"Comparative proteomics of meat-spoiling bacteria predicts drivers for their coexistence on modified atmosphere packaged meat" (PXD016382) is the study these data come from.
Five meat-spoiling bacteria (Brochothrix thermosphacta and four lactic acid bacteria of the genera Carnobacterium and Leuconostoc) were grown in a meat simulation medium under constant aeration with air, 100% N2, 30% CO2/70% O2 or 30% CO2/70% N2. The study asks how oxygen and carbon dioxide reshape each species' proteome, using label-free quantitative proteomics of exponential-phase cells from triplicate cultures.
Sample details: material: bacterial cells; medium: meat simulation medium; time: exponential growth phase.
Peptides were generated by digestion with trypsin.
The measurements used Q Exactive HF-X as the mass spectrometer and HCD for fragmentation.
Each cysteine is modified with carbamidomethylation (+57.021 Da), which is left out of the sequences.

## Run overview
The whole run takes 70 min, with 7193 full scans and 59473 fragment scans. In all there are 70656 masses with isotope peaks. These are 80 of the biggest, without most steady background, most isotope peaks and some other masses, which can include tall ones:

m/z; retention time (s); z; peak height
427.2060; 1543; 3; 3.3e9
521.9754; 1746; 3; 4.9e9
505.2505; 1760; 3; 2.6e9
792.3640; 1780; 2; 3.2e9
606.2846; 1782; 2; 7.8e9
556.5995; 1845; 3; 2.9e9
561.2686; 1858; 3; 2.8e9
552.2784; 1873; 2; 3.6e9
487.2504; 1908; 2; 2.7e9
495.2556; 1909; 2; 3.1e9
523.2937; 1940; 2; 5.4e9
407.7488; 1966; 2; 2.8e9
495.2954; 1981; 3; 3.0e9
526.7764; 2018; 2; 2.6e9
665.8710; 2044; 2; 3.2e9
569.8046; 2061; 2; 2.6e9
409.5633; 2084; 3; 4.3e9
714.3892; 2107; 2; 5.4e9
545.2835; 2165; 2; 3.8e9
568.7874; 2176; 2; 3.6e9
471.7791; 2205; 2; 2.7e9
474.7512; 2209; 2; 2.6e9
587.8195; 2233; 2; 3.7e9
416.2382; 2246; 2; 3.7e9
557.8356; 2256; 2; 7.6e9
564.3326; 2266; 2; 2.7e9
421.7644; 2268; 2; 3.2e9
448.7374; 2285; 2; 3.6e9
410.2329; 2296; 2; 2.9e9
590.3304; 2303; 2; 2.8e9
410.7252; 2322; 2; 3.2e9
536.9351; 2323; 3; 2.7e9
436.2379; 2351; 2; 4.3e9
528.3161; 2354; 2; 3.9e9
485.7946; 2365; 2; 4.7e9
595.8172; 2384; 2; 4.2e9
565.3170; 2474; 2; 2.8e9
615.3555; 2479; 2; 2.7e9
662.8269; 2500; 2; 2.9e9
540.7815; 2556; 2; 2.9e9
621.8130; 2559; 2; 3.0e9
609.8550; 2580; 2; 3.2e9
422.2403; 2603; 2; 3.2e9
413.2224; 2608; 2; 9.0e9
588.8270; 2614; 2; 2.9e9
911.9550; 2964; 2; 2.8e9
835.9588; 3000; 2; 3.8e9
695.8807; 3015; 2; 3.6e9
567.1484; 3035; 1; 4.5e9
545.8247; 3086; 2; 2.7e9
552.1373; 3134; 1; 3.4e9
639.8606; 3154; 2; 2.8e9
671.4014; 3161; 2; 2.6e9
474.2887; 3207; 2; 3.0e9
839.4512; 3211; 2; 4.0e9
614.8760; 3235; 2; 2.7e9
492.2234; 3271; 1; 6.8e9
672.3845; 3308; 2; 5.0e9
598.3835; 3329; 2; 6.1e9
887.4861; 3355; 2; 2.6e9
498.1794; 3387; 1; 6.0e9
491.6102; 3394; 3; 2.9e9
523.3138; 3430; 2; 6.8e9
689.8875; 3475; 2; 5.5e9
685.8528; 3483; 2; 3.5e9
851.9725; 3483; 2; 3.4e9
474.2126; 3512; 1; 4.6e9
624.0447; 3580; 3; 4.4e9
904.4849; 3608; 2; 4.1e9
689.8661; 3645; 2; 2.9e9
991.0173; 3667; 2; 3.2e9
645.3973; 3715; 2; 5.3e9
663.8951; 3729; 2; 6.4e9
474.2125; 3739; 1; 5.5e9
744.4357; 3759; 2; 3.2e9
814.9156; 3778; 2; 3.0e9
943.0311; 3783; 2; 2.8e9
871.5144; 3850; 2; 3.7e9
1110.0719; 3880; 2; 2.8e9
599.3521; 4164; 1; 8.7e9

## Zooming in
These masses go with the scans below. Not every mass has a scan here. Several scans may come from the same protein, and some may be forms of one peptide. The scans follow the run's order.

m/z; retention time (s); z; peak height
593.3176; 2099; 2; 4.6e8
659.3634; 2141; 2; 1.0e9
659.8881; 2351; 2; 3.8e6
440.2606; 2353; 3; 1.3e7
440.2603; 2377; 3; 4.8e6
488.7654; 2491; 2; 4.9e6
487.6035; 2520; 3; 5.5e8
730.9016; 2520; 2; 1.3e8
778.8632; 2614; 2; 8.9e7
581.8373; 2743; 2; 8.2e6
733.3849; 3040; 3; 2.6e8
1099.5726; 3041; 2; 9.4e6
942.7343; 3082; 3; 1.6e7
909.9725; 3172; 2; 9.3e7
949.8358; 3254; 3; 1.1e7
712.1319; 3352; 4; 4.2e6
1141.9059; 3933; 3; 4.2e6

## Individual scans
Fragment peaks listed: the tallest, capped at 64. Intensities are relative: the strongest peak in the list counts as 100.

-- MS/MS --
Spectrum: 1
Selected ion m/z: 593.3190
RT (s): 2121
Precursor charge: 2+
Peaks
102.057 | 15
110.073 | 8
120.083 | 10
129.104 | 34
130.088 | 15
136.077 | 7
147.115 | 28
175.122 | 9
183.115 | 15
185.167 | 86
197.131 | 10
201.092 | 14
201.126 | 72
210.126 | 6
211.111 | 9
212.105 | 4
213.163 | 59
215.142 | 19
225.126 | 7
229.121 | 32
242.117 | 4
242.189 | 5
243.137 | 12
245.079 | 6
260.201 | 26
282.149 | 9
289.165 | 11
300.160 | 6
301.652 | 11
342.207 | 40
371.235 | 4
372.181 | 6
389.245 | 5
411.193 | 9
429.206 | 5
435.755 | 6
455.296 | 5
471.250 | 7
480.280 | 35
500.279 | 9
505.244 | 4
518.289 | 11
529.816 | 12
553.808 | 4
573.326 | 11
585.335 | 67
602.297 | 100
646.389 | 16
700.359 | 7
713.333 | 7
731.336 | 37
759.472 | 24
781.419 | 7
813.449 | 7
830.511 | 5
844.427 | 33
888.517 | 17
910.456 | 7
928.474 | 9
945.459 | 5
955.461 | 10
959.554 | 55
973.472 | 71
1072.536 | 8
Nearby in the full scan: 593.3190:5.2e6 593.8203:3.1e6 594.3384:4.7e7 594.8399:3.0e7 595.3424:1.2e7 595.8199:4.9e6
Proposed sequence: IVEIEPSENR [firm, 99%]
Protein: 30S ribosomal protein S1 (CKN69_10465, A0A7Z8CXC2)
Ions assigned:
102.06  immonium E
175.12  y_1
185.17  a_2
213.16  b_2
289.17  y_2
301.65  y_5²⁺
342.21  b_3
372.18  EIE internal
455.30  b_4
471.25  VEIE internal
505.24  y_4
602.30  y_5
713.33  y_6-H2O
731.34  y_6
844.43  y_7
955.46  y_8-H2O
973.47  y_8
1072.54  y_9

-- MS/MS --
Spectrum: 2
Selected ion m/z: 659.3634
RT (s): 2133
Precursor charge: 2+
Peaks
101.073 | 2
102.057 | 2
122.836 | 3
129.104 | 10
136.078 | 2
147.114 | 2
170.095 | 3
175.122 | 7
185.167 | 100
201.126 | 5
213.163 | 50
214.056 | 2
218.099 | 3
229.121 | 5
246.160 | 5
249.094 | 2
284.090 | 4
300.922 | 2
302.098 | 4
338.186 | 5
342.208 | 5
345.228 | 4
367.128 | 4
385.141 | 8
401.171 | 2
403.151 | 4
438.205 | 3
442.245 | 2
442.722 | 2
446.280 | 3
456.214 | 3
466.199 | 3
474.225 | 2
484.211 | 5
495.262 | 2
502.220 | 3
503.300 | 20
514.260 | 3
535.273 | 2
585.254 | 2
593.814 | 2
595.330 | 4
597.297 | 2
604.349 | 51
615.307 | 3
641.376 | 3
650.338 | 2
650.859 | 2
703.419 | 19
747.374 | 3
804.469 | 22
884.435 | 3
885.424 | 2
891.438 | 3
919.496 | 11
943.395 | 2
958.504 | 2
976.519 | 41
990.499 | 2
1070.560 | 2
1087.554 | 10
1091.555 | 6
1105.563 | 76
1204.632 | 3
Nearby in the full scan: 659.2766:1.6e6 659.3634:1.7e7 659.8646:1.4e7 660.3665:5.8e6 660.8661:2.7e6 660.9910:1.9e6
Proposed sequence: LVEGDTVTGTVAR [firm, 99%]
Protein: 30S ribosomal protein S1 (CKN69_10465, A0A7Z8CXC2)
Ions assigned:
102.06  immonium E
175.12  y_1
185.17  a_2
201.13  TV internal
213.16  b_2
229.12  VE internal
246.16  y_2
342.21  b_3
345.23  y_3
401.17  VEGD internal
403.15  EGDT internal
446.28  y_4
503.30  y_5
514.26  b_5
593.81  y_12-H2O²⁺
597.30  b_6-H2O
604.35  y_6
615.31  b_6
703.42  y_7
804.47  y_8
919.50  y_9
958.50  y_10-H2O
976.52  y_10
1087.55  y_11-H2O
1105.56  y_11
1204.63  y_12

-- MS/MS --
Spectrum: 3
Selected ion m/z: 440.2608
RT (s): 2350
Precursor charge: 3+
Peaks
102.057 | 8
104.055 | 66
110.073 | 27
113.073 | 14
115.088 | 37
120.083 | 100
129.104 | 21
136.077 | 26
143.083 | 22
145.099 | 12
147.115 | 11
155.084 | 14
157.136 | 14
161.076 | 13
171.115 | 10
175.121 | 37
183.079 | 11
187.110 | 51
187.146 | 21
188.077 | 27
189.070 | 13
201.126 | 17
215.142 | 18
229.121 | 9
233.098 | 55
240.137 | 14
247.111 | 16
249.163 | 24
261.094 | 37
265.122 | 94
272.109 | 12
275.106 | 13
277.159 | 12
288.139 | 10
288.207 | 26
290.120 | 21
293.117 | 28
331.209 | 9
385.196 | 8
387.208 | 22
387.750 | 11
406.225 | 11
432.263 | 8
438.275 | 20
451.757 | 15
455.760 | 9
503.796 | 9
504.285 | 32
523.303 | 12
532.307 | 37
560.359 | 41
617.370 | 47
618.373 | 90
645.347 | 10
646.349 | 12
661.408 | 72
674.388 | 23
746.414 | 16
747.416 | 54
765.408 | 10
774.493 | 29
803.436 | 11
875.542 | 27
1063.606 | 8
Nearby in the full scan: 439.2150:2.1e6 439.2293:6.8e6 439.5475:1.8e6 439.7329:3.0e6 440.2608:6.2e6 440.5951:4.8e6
Proposed sequence: AAIGMTLTGTVKR [firm, 99%]
Protein: 30S ribosomal protein S1 (CKN69_10465, A0A7Z8CXC2)
Ions assigned:
104.06  immonium M
115.09  a_2
143.08  b_2
175.12  y_1
272.11  GMT-H2O internal
290.12  GMT internal
331.21  y_6²⁺
387.75  y_7²⁺
438.28  y_8²⁺
503.80  y_9²⁺
523.30  y_10-H2O²⁺
532.31  y_10²⁺
560.36  y_5
661.41  y_6
774.49  y_7
875.54  y_8
1063.61  y_10

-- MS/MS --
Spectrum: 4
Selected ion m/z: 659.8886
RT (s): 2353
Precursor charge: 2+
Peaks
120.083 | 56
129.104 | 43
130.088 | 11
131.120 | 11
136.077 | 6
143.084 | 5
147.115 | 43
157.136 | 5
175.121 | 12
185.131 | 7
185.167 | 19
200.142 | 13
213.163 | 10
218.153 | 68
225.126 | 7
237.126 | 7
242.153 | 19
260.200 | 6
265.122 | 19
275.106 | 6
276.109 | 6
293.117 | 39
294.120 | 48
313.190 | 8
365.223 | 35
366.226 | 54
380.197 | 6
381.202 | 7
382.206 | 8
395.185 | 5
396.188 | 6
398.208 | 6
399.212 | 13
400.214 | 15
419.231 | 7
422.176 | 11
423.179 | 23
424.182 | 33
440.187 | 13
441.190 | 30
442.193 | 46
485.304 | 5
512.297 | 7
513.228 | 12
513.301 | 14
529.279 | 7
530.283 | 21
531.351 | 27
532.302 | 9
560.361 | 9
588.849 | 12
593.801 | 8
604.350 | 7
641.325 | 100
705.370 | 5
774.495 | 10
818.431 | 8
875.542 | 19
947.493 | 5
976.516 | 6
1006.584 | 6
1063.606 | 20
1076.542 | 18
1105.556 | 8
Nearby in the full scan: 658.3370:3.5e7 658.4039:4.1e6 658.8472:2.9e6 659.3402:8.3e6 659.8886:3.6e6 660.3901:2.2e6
Same neutral mass as scan 3, in a different charge state and at about the same time. The peaks in common include that scan's b_2, y_1, y_5, y_7, y_8, y_10 and y_10²⁺.
Proposed sequence: AAIGMTLTGTVKR [good, 90%]
Protein: 30S ribosomal protein S1 (CKN69_10465, A0A7Z8CXC2)
Ions assigned:
143.08  b_2
175.12  y_1
313.19  b_4
532.30  y_10²⁺
560.36  y_5
588.85  y_11²⁺
774.50  y_7
875.54  y_8
1006.58  y_9
1063.61  y_10

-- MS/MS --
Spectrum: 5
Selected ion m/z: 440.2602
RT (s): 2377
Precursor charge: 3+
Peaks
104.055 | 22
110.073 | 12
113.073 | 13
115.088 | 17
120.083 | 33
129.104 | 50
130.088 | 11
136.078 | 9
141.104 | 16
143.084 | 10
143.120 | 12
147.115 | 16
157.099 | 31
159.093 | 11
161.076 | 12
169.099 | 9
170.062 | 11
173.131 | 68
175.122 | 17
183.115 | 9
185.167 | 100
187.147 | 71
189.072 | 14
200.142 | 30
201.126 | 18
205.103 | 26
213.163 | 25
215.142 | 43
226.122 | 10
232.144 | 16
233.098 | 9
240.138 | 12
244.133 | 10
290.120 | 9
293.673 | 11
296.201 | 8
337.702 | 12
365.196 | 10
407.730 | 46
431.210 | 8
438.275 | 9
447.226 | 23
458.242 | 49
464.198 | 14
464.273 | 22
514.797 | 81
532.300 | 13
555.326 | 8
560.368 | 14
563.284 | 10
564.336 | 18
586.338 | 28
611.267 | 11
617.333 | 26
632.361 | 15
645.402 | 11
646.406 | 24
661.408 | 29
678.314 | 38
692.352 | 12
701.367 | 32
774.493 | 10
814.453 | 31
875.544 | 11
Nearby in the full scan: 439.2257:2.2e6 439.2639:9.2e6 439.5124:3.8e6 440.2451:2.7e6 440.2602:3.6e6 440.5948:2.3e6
Same precursor as scan 3 and at about the same time. Recurring here: that scan's b_2, y_1, y_6, y_7, y_8 and y_8²⁺.
Proposed sequence: AAIGMTLTGTVKR [good, 90%]
Protein: 30S ribosomal protein S1 (CKN69_10465, A0A7Z8CXC2)
Ions assigned:
104.06  immonium M
115.09  a_2
143.08  b_2
175.12  y_1
438.28  y_8²⁺
661.41  y_6
774.49  y_7
875.54  y_8

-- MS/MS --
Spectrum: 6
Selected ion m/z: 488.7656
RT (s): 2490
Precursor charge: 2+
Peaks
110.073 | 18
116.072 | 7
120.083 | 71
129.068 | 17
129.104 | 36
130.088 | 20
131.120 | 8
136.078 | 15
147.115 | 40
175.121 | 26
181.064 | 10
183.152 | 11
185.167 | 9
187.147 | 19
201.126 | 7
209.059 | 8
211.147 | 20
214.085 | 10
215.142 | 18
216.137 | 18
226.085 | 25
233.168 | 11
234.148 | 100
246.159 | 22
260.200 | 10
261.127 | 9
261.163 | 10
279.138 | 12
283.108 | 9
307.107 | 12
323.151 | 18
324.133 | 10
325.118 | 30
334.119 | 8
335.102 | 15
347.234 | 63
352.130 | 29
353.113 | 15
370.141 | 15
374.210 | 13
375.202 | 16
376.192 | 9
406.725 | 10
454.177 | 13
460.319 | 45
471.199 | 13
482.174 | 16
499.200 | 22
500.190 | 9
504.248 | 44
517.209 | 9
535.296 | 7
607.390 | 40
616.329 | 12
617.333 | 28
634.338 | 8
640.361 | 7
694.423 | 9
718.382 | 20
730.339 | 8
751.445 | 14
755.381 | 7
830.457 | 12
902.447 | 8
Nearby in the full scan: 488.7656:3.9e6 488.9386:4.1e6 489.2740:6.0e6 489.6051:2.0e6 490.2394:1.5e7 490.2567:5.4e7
Proposed sequence: [Glu->pyro-Glu]-ENGSFLLSK [fair, 75%]
Protein: 30S ribosomal protein S1 (CKN69_10465, A0A7Z8CXC2), if the peptide is right
Ions assigned:
120.08  immonium F
129.10  y_1-H2O
130.09  y_1-NH3
147.12  y_1
201.13  LS internal
209.06  b_2-NH3
216.14  y_2-H2O
226.09  b_2
233.17  FL-CO internal
234.15  y_2
261.16  FL internal
283.11  b_3
347.23  y_3
352.13  b_4-H2O
353.11  b_4-NH3
370.14  b_4
460.32  y_4
499.20  b_5-H2O
500.19  b_5-NH3
517.21  b_5
607.39  y_5
694.42  y_6
751.45  y_7

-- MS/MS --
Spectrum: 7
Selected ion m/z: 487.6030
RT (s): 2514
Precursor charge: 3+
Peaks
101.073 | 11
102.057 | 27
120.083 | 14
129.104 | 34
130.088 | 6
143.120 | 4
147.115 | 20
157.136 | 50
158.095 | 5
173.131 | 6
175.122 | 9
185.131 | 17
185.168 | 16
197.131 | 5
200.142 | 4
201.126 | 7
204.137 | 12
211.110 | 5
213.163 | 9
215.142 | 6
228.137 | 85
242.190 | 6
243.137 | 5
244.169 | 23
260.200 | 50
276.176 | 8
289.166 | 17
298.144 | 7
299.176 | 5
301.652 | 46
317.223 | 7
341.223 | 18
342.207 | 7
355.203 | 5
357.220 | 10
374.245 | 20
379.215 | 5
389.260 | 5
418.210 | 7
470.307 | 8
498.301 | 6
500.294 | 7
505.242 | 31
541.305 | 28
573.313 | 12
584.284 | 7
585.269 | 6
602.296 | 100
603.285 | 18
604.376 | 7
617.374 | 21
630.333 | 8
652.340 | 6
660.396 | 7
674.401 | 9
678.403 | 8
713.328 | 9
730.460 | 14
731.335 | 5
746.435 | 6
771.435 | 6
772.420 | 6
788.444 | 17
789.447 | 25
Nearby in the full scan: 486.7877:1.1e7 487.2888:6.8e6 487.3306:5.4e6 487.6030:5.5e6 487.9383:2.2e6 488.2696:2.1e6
Relative to scan 1, the neutral mass is about 275.16 Da heavier. The peaks in common include scan 1's y_1, y_2, y_4, y_5, y_5²⁺ and y_6. Shifted by that mass: that scan's b_3 to 617.37 (b_5 here), b_4 to 730.46 (b_6 here).
Proposed sequence: FKIVEIEPSENR [firm, 99%]
Protein: 30S ribosomal protein S1 (CKN69_10465, A0A7Z8CXC2)
Ions assigned:
102.06  immonium E
120.08  immonium F
158.10  y_1-NH3
175.12  y_1
276.18  b_2
289.17  y_2
301.65  y_5²⁺
342.21  IVE internal
357.22  b_6-NH3²⁺
389.26  b_3
418.21  y_3
470.31  KIVE internal
505.24  y_4
584.28  y_5-H2O
585.27  y_5-NH3
602.30  y_5
617.37  b_5
713.33  y_6-H2O
730.46  b_6
731.34  y_6

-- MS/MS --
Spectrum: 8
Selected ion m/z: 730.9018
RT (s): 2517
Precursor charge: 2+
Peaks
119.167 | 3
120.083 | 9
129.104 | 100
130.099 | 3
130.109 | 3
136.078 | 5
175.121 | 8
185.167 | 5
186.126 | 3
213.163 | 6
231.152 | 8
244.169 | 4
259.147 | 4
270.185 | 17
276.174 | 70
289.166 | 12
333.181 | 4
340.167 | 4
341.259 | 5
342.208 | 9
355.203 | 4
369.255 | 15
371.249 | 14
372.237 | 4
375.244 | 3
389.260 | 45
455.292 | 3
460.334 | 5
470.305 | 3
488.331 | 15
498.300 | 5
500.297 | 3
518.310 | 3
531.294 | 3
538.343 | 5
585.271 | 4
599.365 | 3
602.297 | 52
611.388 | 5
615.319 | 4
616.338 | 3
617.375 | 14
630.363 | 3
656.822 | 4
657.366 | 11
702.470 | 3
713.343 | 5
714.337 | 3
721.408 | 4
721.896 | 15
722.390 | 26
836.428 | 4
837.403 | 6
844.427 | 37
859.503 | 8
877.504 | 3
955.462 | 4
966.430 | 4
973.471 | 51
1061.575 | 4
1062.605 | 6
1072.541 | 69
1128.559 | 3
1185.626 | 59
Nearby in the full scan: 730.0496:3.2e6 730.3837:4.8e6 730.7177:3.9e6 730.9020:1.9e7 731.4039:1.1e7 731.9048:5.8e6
Same neutral mass as scan 7, in a different charge state and at about the same time. Recurring here: scan 7's b_2, b_3, b_5, y_1, y_2 and y_5.
Proposed sequence: FKIVEIEPSENR [firm, 99%]
Protein: 30S ribosomal protein S1 (CKN69_10465, A0A7Z8CXC2)
Ions assigned:
120.08  immonium F
175.12  y_1
185.17  IV-CO internal
213.16  IV internal
259.15  b_2-NH3
276.17  b_2
289.17  y_2
341.26  KIV internal
342.21  IVE internal
371.25  b_3-H2O
372.24  b_3-NH3
389.26  b_3
455.29  IVEI internal
460.33  a_4
470.31  KIVE internal
488.33  b_4
585.27  y_5-NH3
599.37  b_5-H2O
602.30  y_5
617.38  b_5
657.37  y_11²⁺
721.90  parent-H2O²⁺
722.39  parent-NH3²⁺
844.43  y_7
859.50  b_7
955.46  y_8-H2O
973.47  y_8
1072.54  y_9
1185.63  y_10
Likely co-fragmented peptide: AGKPLAPGANPSYQDGAFLGEK (3+), giving y_3 333.18, b_6 538.34, y_8 836.43, b_10 877.50

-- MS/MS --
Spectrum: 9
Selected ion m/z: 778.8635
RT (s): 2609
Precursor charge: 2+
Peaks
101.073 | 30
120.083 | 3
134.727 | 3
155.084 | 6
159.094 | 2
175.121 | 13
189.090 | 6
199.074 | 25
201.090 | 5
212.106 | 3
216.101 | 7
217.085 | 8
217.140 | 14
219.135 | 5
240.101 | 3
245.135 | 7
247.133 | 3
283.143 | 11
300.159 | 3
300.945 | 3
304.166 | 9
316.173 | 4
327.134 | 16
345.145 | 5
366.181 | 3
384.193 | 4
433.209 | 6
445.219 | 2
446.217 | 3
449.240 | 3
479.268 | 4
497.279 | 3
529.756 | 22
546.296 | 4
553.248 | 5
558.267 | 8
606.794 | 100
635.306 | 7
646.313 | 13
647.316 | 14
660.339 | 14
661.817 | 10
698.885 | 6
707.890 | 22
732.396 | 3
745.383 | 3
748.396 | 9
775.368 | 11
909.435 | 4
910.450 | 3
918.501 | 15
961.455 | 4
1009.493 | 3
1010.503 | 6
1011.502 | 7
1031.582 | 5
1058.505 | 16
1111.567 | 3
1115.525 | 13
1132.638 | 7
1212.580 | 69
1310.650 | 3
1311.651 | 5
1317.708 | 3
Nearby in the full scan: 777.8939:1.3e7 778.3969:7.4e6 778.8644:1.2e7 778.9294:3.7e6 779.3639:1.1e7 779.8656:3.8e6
Proposed sequence: DTQPGPWDNIEER [firm, 99%]
Protein: 30S ribosomal protein S1 (CKN69_10465, A0A7Z8CXC2)
Ions assigned:
101.07  immonium Q
155.08  PG internal
159.09  immonium W
175.12  y_1
189.09  a_2
199.07  b_2-H2O
217.09  b_2
283.14  QPG internal
304.17  y_2
327.13  b_3-H2O
345.15  b_3
384.19  TQPG internal
433.21  y_3
529.76  y_8²⁺
546.30  y_4
553.25  PGPWD internal
558.27  y_9²⁺
606.79  y_10²⁺
660.34  y_5
661.82  y_11-H2O²⁺
775.37  y_6
961.46  y_7
1058.51  y_8
1115.53  y_9
1212.58  y_10

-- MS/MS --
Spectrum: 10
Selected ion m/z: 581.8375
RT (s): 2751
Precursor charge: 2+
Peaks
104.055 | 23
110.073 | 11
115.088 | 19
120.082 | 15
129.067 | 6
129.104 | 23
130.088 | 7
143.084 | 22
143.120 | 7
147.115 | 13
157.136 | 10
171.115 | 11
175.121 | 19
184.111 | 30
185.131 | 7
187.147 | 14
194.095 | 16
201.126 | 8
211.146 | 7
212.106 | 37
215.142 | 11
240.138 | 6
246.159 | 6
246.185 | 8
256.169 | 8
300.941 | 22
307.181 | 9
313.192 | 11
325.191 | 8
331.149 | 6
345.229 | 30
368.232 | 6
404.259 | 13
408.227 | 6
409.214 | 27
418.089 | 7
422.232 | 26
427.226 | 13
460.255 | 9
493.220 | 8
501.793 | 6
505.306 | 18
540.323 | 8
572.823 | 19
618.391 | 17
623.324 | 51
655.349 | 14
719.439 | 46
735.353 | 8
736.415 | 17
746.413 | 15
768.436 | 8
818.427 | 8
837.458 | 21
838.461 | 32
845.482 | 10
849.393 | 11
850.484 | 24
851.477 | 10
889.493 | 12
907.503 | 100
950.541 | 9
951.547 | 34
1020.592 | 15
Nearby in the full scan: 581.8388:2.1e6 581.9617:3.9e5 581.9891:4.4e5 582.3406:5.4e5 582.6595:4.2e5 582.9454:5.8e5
Compared with scan 5, this peptide measures about 156.10 Da lighter. The peaks in common include scan 5's b_2. Moved by the same mass: scan 5's y_6 to 505.31 (y_5 here), y_7 to 618.39 (y_6 here), y_8 to 719.44 (y_7 here).
Proposed sequence: AAIGMTLTGTVK [firm, 99%]
Protein: 30S ribosomal protein S1 (CKN69_10465, A0A7Z8CXC2)
Ions assigned:
104.06  immonium M
115.09  a_2
129.10  y_1-H2O
130.09  y_1-NH3
143.08  b_2
147.12  y_1
246.19  y_2
256.17  b_3
313.19  b_4
404.26  y_4
501.79  y_10-H2O²⁺
505.31  y_5
618.39  y_6
719.44  y_7
850.48  y_8
889.49  y_9-H2O
907.50  y_9
1020.59  y_10

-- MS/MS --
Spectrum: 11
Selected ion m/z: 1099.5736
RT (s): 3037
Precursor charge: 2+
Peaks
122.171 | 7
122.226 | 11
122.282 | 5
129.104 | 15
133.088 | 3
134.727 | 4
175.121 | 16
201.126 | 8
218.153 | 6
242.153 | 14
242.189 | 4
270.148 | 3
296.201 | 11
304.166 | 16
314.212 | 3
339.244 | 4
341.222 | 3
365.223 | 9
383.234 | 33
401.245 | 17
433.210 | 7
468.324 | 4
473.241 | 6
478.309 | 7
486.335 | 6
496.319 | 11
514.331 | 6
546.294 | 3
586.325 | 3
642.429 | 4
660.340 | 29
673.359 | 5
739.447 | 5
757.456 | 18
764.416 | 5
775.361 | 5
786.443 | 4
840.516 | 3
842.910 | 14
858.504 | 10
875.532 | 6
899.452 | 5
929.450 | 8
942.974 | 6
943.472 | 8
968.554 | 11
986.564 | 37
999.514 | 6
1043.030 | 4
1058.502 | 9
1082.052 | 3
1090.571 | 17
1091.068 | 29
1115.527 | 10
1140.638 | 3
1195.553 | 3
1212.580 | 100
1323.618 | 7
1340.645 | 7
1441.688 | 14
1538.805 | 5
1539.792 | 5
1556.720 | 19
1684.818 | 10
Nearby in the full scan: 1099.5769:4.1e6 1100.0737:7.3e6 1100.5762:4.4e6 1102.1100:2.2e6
Relative to scan 9, the neutral mass is about 641.42 Da heavier. Recurring here: scan 9's y_2, y_3, y_4, y_5, y_6, y_8, y_9 and y_10. Moved by the same mass: scan 9's b_2 to 858.50 (b_8 here), b_3 to 986.56 (b_9 here).
Proposed sequence: ISLSIKDTQPGPWDNIEER [firm, 99%]
Protein: 30S ribosomal protein S1 (CKN69_10465, A0A7Z8CXC2)
Ions assigned:
175.12  y_1
201.13  b_2
242.19  IK internal
296.20  b_3-H2O
304.17  y_2
314.21  b_3
383.23  b_4-H2O
401.25  b_4
433.21  y_3
473.24  KDTQ internal
486.34  a_5
496.32  b_5-H2O
514.33  b_5
546.29  y_4
642.43  b_6
660.34  y_5
739.45  b_7-H2O
757.46  b_7
775.36  y_6
842.91  y_14²⁺
858.50  b_8
899.45  y_15²⁺
942.97  y_16²⁺
943.47  y_16²⁺+i
968.55  b_9-H2O
986.56  b_9
999.51  y_17²⁺
1043.03  y_18²⁺
1058.50  y_8
1090.57  parent-H2O²⁺
1091.07  parent-NH3²⁺
1115.53  y_9
1140.64  b_11
1195.55  y_10-NH3
1212.58  y_10
1323.62  y_11-NH3
1340.65  y_11
1441.69  y_12
1538.81  b_14
1556.72  y_13
1684.82  y_14

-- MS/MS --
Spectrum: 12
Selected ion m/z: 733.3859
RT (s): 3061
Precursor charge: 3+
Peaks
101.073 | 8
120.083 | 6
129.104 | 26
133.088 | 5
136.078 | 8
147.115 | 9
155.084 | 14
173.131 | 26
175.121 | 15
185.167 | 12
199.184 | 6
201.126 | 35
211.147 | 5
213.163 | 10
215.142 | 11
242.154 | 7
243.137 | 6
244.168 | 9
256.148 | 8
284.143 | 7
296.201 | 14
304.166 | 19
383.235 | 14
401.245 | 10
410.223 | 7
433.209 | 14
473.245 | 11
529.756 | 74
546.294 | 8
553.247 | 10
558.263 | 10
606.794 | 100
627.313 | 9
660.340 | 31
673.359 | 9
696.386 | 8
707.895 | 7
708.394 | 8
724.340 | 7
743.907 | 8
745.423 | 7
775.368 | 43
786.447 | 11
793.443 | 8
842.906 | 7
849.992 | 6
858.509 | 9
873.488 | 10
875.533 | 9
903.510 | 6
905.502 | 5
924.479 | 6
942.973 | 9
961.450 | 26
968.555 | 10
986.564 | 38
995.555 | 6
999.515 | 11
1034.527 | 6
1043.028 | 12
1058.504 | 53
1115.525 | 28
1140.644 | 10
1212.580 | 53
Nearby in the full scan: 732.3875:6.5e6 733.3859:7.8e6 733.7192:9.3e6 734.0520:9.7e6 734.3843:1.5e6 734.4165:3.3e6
The same neutral mass as scan 11, in a different charge state and at about the same time. Recurring here: that scan's y_6, y_8, y_9, y_10, y_14²⁺, y_16²⁺, y_17²⁺ and y_18²⁺.
Proposed sequence: ISLSIKDTQPGPWDNIEER [firm, 99%]
Protein: 30S ribosomal protein S1 (CKN69_10465, A0A7Z8CXC2)
Ions assigned:
101.07  immonium Q
155.08  PG internal
173.13  a_2
175.12  y_1
201.13  b_2
215.14  IE-CO internal
243.14  IE internal
256.15  PW-CO internal
284.14  PW internal
296.20  b_3-H2O
304.17  y_2
383.24  b_4-H2O
401.25  b_4
433.21  y_3
473.25  KDTQ internal
529.76  y_8²⁺
546.29  y_4
553.25  PGPWD internal
558.26  y_9²⁺
606.79  y_10²⁺
660.34  y_5
775.37  y_6
842.91  y_14²⁺
858.51  b_8
942.97  y_16²⁺
961.45  y_7
968.56  b_9-H2O
986.56  b_9
999.52  y_17²⁺
1043.03  y_18²⁺
1058.50  y_8
1115.53  y_9
1140.64  b_11
1212.58  y_10

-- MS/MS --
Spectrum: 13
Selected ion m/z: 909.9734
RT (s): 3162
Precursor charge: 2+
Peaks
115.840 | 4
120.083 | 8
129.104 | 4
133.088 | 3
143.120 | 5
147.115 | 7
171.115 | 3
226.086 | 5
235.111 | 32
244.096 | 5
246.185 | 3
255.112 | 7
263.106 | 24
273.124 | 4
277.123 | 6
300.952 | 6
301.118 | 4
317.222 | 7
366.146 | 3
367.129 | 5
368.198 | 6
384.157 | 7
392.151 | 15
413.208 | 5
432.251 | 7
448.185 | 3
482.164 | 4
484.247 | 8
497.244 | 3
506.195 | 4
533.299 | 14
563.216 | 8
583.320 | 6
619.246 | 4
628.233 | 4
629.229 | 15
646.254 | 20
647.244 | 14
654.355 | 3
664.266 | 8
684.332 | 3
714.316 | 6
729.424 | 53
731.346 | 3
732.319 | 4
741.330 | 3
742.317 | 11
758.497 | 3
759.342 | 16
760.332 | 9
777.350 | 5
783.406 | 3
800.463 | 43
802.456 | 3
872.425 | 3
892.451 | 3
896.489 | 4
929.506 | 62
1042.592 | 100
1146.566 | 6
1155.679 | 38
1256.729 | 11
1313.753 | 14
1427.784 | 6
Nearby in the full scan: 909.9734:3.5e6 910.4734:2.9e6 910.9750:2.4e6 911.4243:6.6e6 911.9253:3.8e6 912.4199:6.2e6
Proposed sequence: DFENGTIIEAPVTDAVK [firm, 99%]
Protein: 30S ribosomal protein S1 (CKN69_10465, A0A7Z8CXC2)
Ions assigned:
120.08  immonium F
129.10  y_1-H2O
143.12  AV-CO internal
147.12  y_1
171.12  AV internal
226.09  EN-H2O internal
235.11  a_2
244.10  EN internal
246.19  y_2
255.11  NGT-H2O internal
263.11  b_2
273.12  NGT internal
277.12  FE internal
301.12  ENG internal
317.22  y_3
392.15  b_3
413.21  PVTD internal
432.25  y_4
484.25  PVTDA internal
506.20  b_4
533.30  y_5
563.22  b_5
583.32  PVTDAV internal
646.25  b_6-H2O
647.24  b_6-NH3
664.27  b_6
729.42  y_7
759.34  b_7-H2O
760.33  b_7-NH3
777.35  b_7
800.46  y_8
872.43  b_8-H2O
929.51  y_9
1042.59  y_10
1155.68  y_11
1256.73  y_12
1313.75  y_13
1427.78  y_14

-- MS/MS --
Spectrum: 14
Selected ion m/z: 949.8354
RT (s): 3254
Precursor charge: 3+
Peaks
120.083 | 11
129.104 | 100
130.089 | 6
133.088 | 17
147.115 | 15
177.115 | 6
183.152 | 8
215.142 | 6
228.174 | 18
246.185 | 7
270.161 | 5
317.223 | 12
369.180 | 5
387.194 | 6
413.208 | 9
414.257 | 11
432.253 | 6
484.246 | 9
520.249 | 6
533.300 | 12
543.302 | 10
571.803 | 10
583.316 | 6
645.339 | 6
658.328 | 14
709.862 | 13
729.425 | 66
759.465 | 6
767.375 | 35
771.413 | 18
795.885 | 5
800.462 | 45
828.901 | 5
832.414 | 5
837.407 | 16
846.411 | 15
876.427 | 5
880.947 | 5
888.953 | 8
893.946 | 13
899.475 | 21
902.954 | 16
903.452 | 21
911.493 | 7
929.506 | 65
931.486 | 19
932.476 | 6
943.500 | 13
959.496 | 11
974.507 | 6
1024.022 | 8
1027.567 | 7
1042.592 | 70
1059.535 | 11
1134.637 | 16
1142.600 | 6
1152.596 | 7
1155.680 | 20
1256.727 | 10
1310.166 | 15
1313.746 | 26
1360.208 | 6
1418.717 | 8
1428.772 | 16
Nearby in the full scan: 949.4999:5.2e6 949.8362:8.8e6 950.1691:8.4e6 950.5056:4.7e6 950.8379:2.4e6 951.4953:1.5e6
Proposed sequence: KVWEDIQKDFEN[Deamidated]GTIIEAPVTDAVK with an M+1 precursor [good, 90%]
Protein: 30S ribosomal protein S1 (CKN69_10465, A0A7Z8CXC2)
Ions assigned:
120.08  immonium F
129.10  y_1-H2O
130.09  y_1-NH3
147.12  y_1
215.14  TI internal
228.17  b_2
246.19  y_2
317.22  y_3
387.19  N[Deamidated]GTI internal
413.21  PVTD internal
414.26  b_3
432.25  y_4
484.25  PVTDA internal
520.25  KDFE internal
533.30  y_5
543.30  b_4
571.80  b_9²⁺
583.32  PVTDAV internal
645.34  b_10²⁺
658.33  b_5
709.86  b_11²⁺
729.43  y_7
767.38  b_12²⁺
771.41  b_6
795.89  b_13²⁺
800.46  y_8
837.41  b_14-H2O²⁺
846.41  b_14²⁺
893.95  b_15-H2O²⁺
899.48  b_7
902.95  b_15²⁺
903.45  b_15²⁺+i
911.49  y_9-H2O
929.51  y_9
943.50  parent-H2O³⁺
959.50  b_16²⁺
974.51  y_18²⁺
1024.02  b_17²⁺
1027.57  b_8
1042.59  y_10
1059.54  b_18²⁺
1142.60  b_9
1152.60  y_21²⁺
1155.68  y_11
1256.73  y_12
1310.17  y_23²⁺
1313.75  y_13
1418.72  b_11
1428.77  y_14

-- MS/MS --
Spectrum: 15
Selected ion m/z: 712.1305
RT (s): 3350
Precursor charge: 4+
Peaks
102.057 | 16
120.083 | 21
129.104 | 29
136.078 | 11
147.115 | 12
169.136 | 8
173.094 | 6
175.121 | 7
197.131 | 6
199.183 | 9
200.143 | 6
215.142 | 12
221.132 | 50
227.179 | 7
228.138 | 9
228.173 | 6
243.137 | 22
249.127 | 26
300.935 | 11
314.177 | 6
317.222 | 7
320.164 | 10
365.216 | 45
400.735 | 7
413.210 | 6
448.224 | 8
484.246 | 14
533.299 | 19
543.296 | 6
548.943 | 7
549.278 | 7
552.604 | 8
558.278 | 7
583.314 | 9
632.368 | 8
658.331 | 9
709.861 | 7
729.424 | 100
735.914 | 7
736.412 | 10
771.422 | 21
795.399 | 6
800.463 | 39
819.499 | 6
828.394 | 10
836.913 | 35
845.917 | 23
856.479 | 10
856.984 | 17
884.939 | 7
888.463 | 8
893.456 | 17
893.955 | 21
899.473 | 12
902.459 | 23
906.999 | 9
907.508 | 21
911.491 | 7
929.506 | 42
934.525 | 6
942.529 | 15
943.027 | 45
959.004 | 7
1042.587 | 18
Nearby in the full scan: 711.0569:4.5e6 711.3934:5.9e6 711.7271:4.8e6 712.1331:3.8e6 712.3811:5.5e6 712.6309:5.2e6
Compared with scan 13, the neutral mass is about 1026.56 Da heavier. Shared peaks include scan 13's y_1, y_3, y_5, y_7, y_8, y_9 and y_10.
Proposed sequence: KVWEDIQKDFENGTIIEAPVTDAVK [firm, 99%]
Protein: 30S ribosomal protein S1 (CKN69_10465, A0A7Z8CXC2)
Ions assigned:
102.06  immonium E
120.08  immonium F
129.10  y_1-H2O
147.12  y_1
169.14  PV-CO internal
197.13  PV internal
199.18  II-CO internal
215.14  TI internal
227.18  II internal
228.17  b_2
243.14  IE internal
314.18  IEA internal
317.22  y_3
365.22  y_7²⁺
400.74  y_8²⁺
413.21  PVTD internal
484.25  PVTDA internal
533.30  y_5
543.30  b_4
583.31  PVTDAV internal
632.37  y_6
658.33  b_5
709.86  b_11²⁺
729.42  y_7
795.40  b_13²⁺
800.46  y_8
836.91  b_14-H2O²⁺
845.92  b_14²⁺
893.46  b_15-H2O²⁺
893.96  b_15-NH3²⁺
899.47  b_7
902.46  b_15²⁺
911.49  y_9-H2O
929.51  y_9
959.00  b_16²⁺
1042.59  y_10

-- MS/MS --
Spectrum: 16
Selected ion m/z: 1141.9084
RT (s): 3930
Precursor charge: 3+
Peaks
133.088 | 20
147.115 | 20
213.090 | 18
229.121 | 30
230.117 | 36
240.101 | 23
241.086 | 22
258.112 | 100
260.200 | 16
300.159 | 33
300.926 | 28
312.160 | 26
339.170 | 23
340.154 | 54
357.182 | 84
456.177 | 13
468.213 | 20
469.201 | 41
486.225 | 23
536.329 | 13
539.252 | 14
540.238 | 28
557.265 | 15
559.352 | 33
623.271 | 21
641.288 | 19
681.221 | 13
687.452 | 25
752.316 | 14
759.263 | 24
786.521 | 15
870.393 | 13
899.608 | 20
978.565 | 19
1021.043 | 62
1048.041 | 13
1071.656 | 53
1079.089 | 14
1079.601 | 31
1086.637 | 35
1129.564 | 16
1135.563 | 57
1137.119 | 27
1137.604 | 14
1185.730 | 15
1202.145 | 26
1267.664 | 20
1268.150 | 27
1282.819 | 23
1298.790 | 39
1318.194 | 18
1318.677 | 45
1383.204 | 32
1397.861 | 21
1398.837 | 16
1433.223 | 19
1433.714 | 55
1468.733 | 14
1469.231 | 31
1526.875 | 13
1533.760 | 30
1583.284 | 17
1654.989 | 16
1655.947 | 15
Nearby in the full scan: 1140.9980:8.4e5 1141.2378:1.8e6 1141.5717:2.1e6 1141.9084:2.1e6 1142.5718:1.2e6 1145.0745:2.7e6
Proposed sequence: QEVEATETMMDAMNSVQ[Deamidated]EVNIGDIVKGEILK with an M+1 precursor [tentative, 55%] / QEVEATETMMDAMN[Deamidated]SVQEVNIGDIVKGEILK with an M+1 precursor [speculative, 25%]
Protein: 30S ribosomal protein S1 (CKN69_10465, A0A7Z8CXC2), if the peptide is right
Ions assigned, taking the likeliest candidate:
147.12  y_1
229.12  EV internal
230.12  a_2
240.10  b_2-H2O
241.09  b_2-NH3
258.11  b_2
260.20  y_2
300.16  VEA internal
339.17  b_3-H2O
340.15  b_3-NH3
357.18  b_3
468.21  b_4-H2O
469.20  b_4-NH3
486.23  b_4
536.33  y_10²⁺
539.25  b_5-H2O
540.24  b_5-NH3
557.27  b_5
559.35  y_5
641.29  b_6-NH3
687.45  y_6
786.52  y_7
870.39  b_8-H2O
899.61  y_8
978.57  y_18²⁺
1071.66  y_10
1079.60  y_20²⁺
1135.56  parent-H2O³⁺
1137.12  y_21²⁺
1268.15  y_23²⁺
1298.79  y_12
1318.68  y_24²⁺
1383.20  y_25²⁺
1397.86  y_13
1433.71  y_26²⁺
1469.23  y_27²⁺
1533.76  y_28²⁺
1583.28  y_29²⁺
1655.95  y_15

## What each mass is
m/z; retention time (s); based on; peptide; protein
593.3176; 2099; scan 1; IVEIEPSENR; 30S ribosomal protein S1 (A0A7Z8CXC2)
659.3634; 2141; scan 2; LVEGDTVTGTVAR; 30S ribosomal protein S1 (A0A7Z8CXC2)
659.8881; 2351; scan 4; AAIGMTLTGTVKR; 30S ribosomal protein S1 (A0A7Z8CXC2)
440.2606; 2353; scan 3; AAIGMTLTGTVKR; 30S ribosomal protein S1 (A0A7Z8CXC2)
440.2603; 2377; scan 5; AAIGMTLTGTVKR; 30S ribosomal protein S1 (A0A7Z8CXC2)
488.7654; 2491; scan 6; [Glu->pyro-Glu]-ENGSFLLSK (uncertain); 30S ribosomal protein S1 (A0A7Z8CXC2), if the peptide is right
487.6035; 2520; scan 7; FKIVEIEPSENR; 30S ribosomal protein S1 (A0A7Z8CXC2)
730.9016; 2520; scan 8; FKIVEIEPSENR; 30S ribosomal protein S1 (A0A7Z8CXC2)
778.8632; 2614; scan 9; DTQPGPWDNIEER; 30S ribosomal protein S1 (A0A7Z8CXC2)
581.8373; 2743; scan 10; AAIGMTLTGTVK; 30S ribosomal protein S1 (A0A7Z8CXC2)
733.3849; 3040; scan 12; ISLSIKDTQPGPWDNIEER; 30S ribosomal protein S1 (A0A7Z8CXC2)
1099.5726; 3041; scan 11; ISLSIKDTQPGPWDNIEER; 30S ribosomal protein S1 (A0A7Z8CXC2)
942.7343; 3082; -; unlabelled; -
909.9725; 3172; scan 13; DFENGTIIEAPVTDAVK; 30S ribosomal protein S1 (A0A7Z8CXC2)
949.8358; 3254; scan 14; KVWEDIQKDFEN[Deamidated]GTIIEAPVTDAVK with an M+1 precursor; 30S ribosomal protein S1 (A0A7Z8CXC2)
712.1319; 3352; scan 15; KVWEDIQKDFENGTIIEAPVTDAVK; 30S ribosomal protein S1 (A0A7Z8CXC2)
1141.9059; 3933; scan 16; QEVEATETMMDAMNSVQ[Deamidated]EVNIGDIVKGEILK with an M+1 precursor (uncertain); 30S ribosomal protein S1 (A0A7Z8CXC2), if the peptide is right

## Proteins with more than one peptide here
- Scans 1, 2, 3, 4, 5, 7, 8, 9, 10, 11, 12, 13, 14 and 15: 9 peptides of 30S ribosomal protein S1 (CKN69_10465, A0A7Z8CXC2). These scans cover residues 108-132, 168-179, 203-215 and 269-300 of its 406 residues. Scans 6 and 16 may belong here too.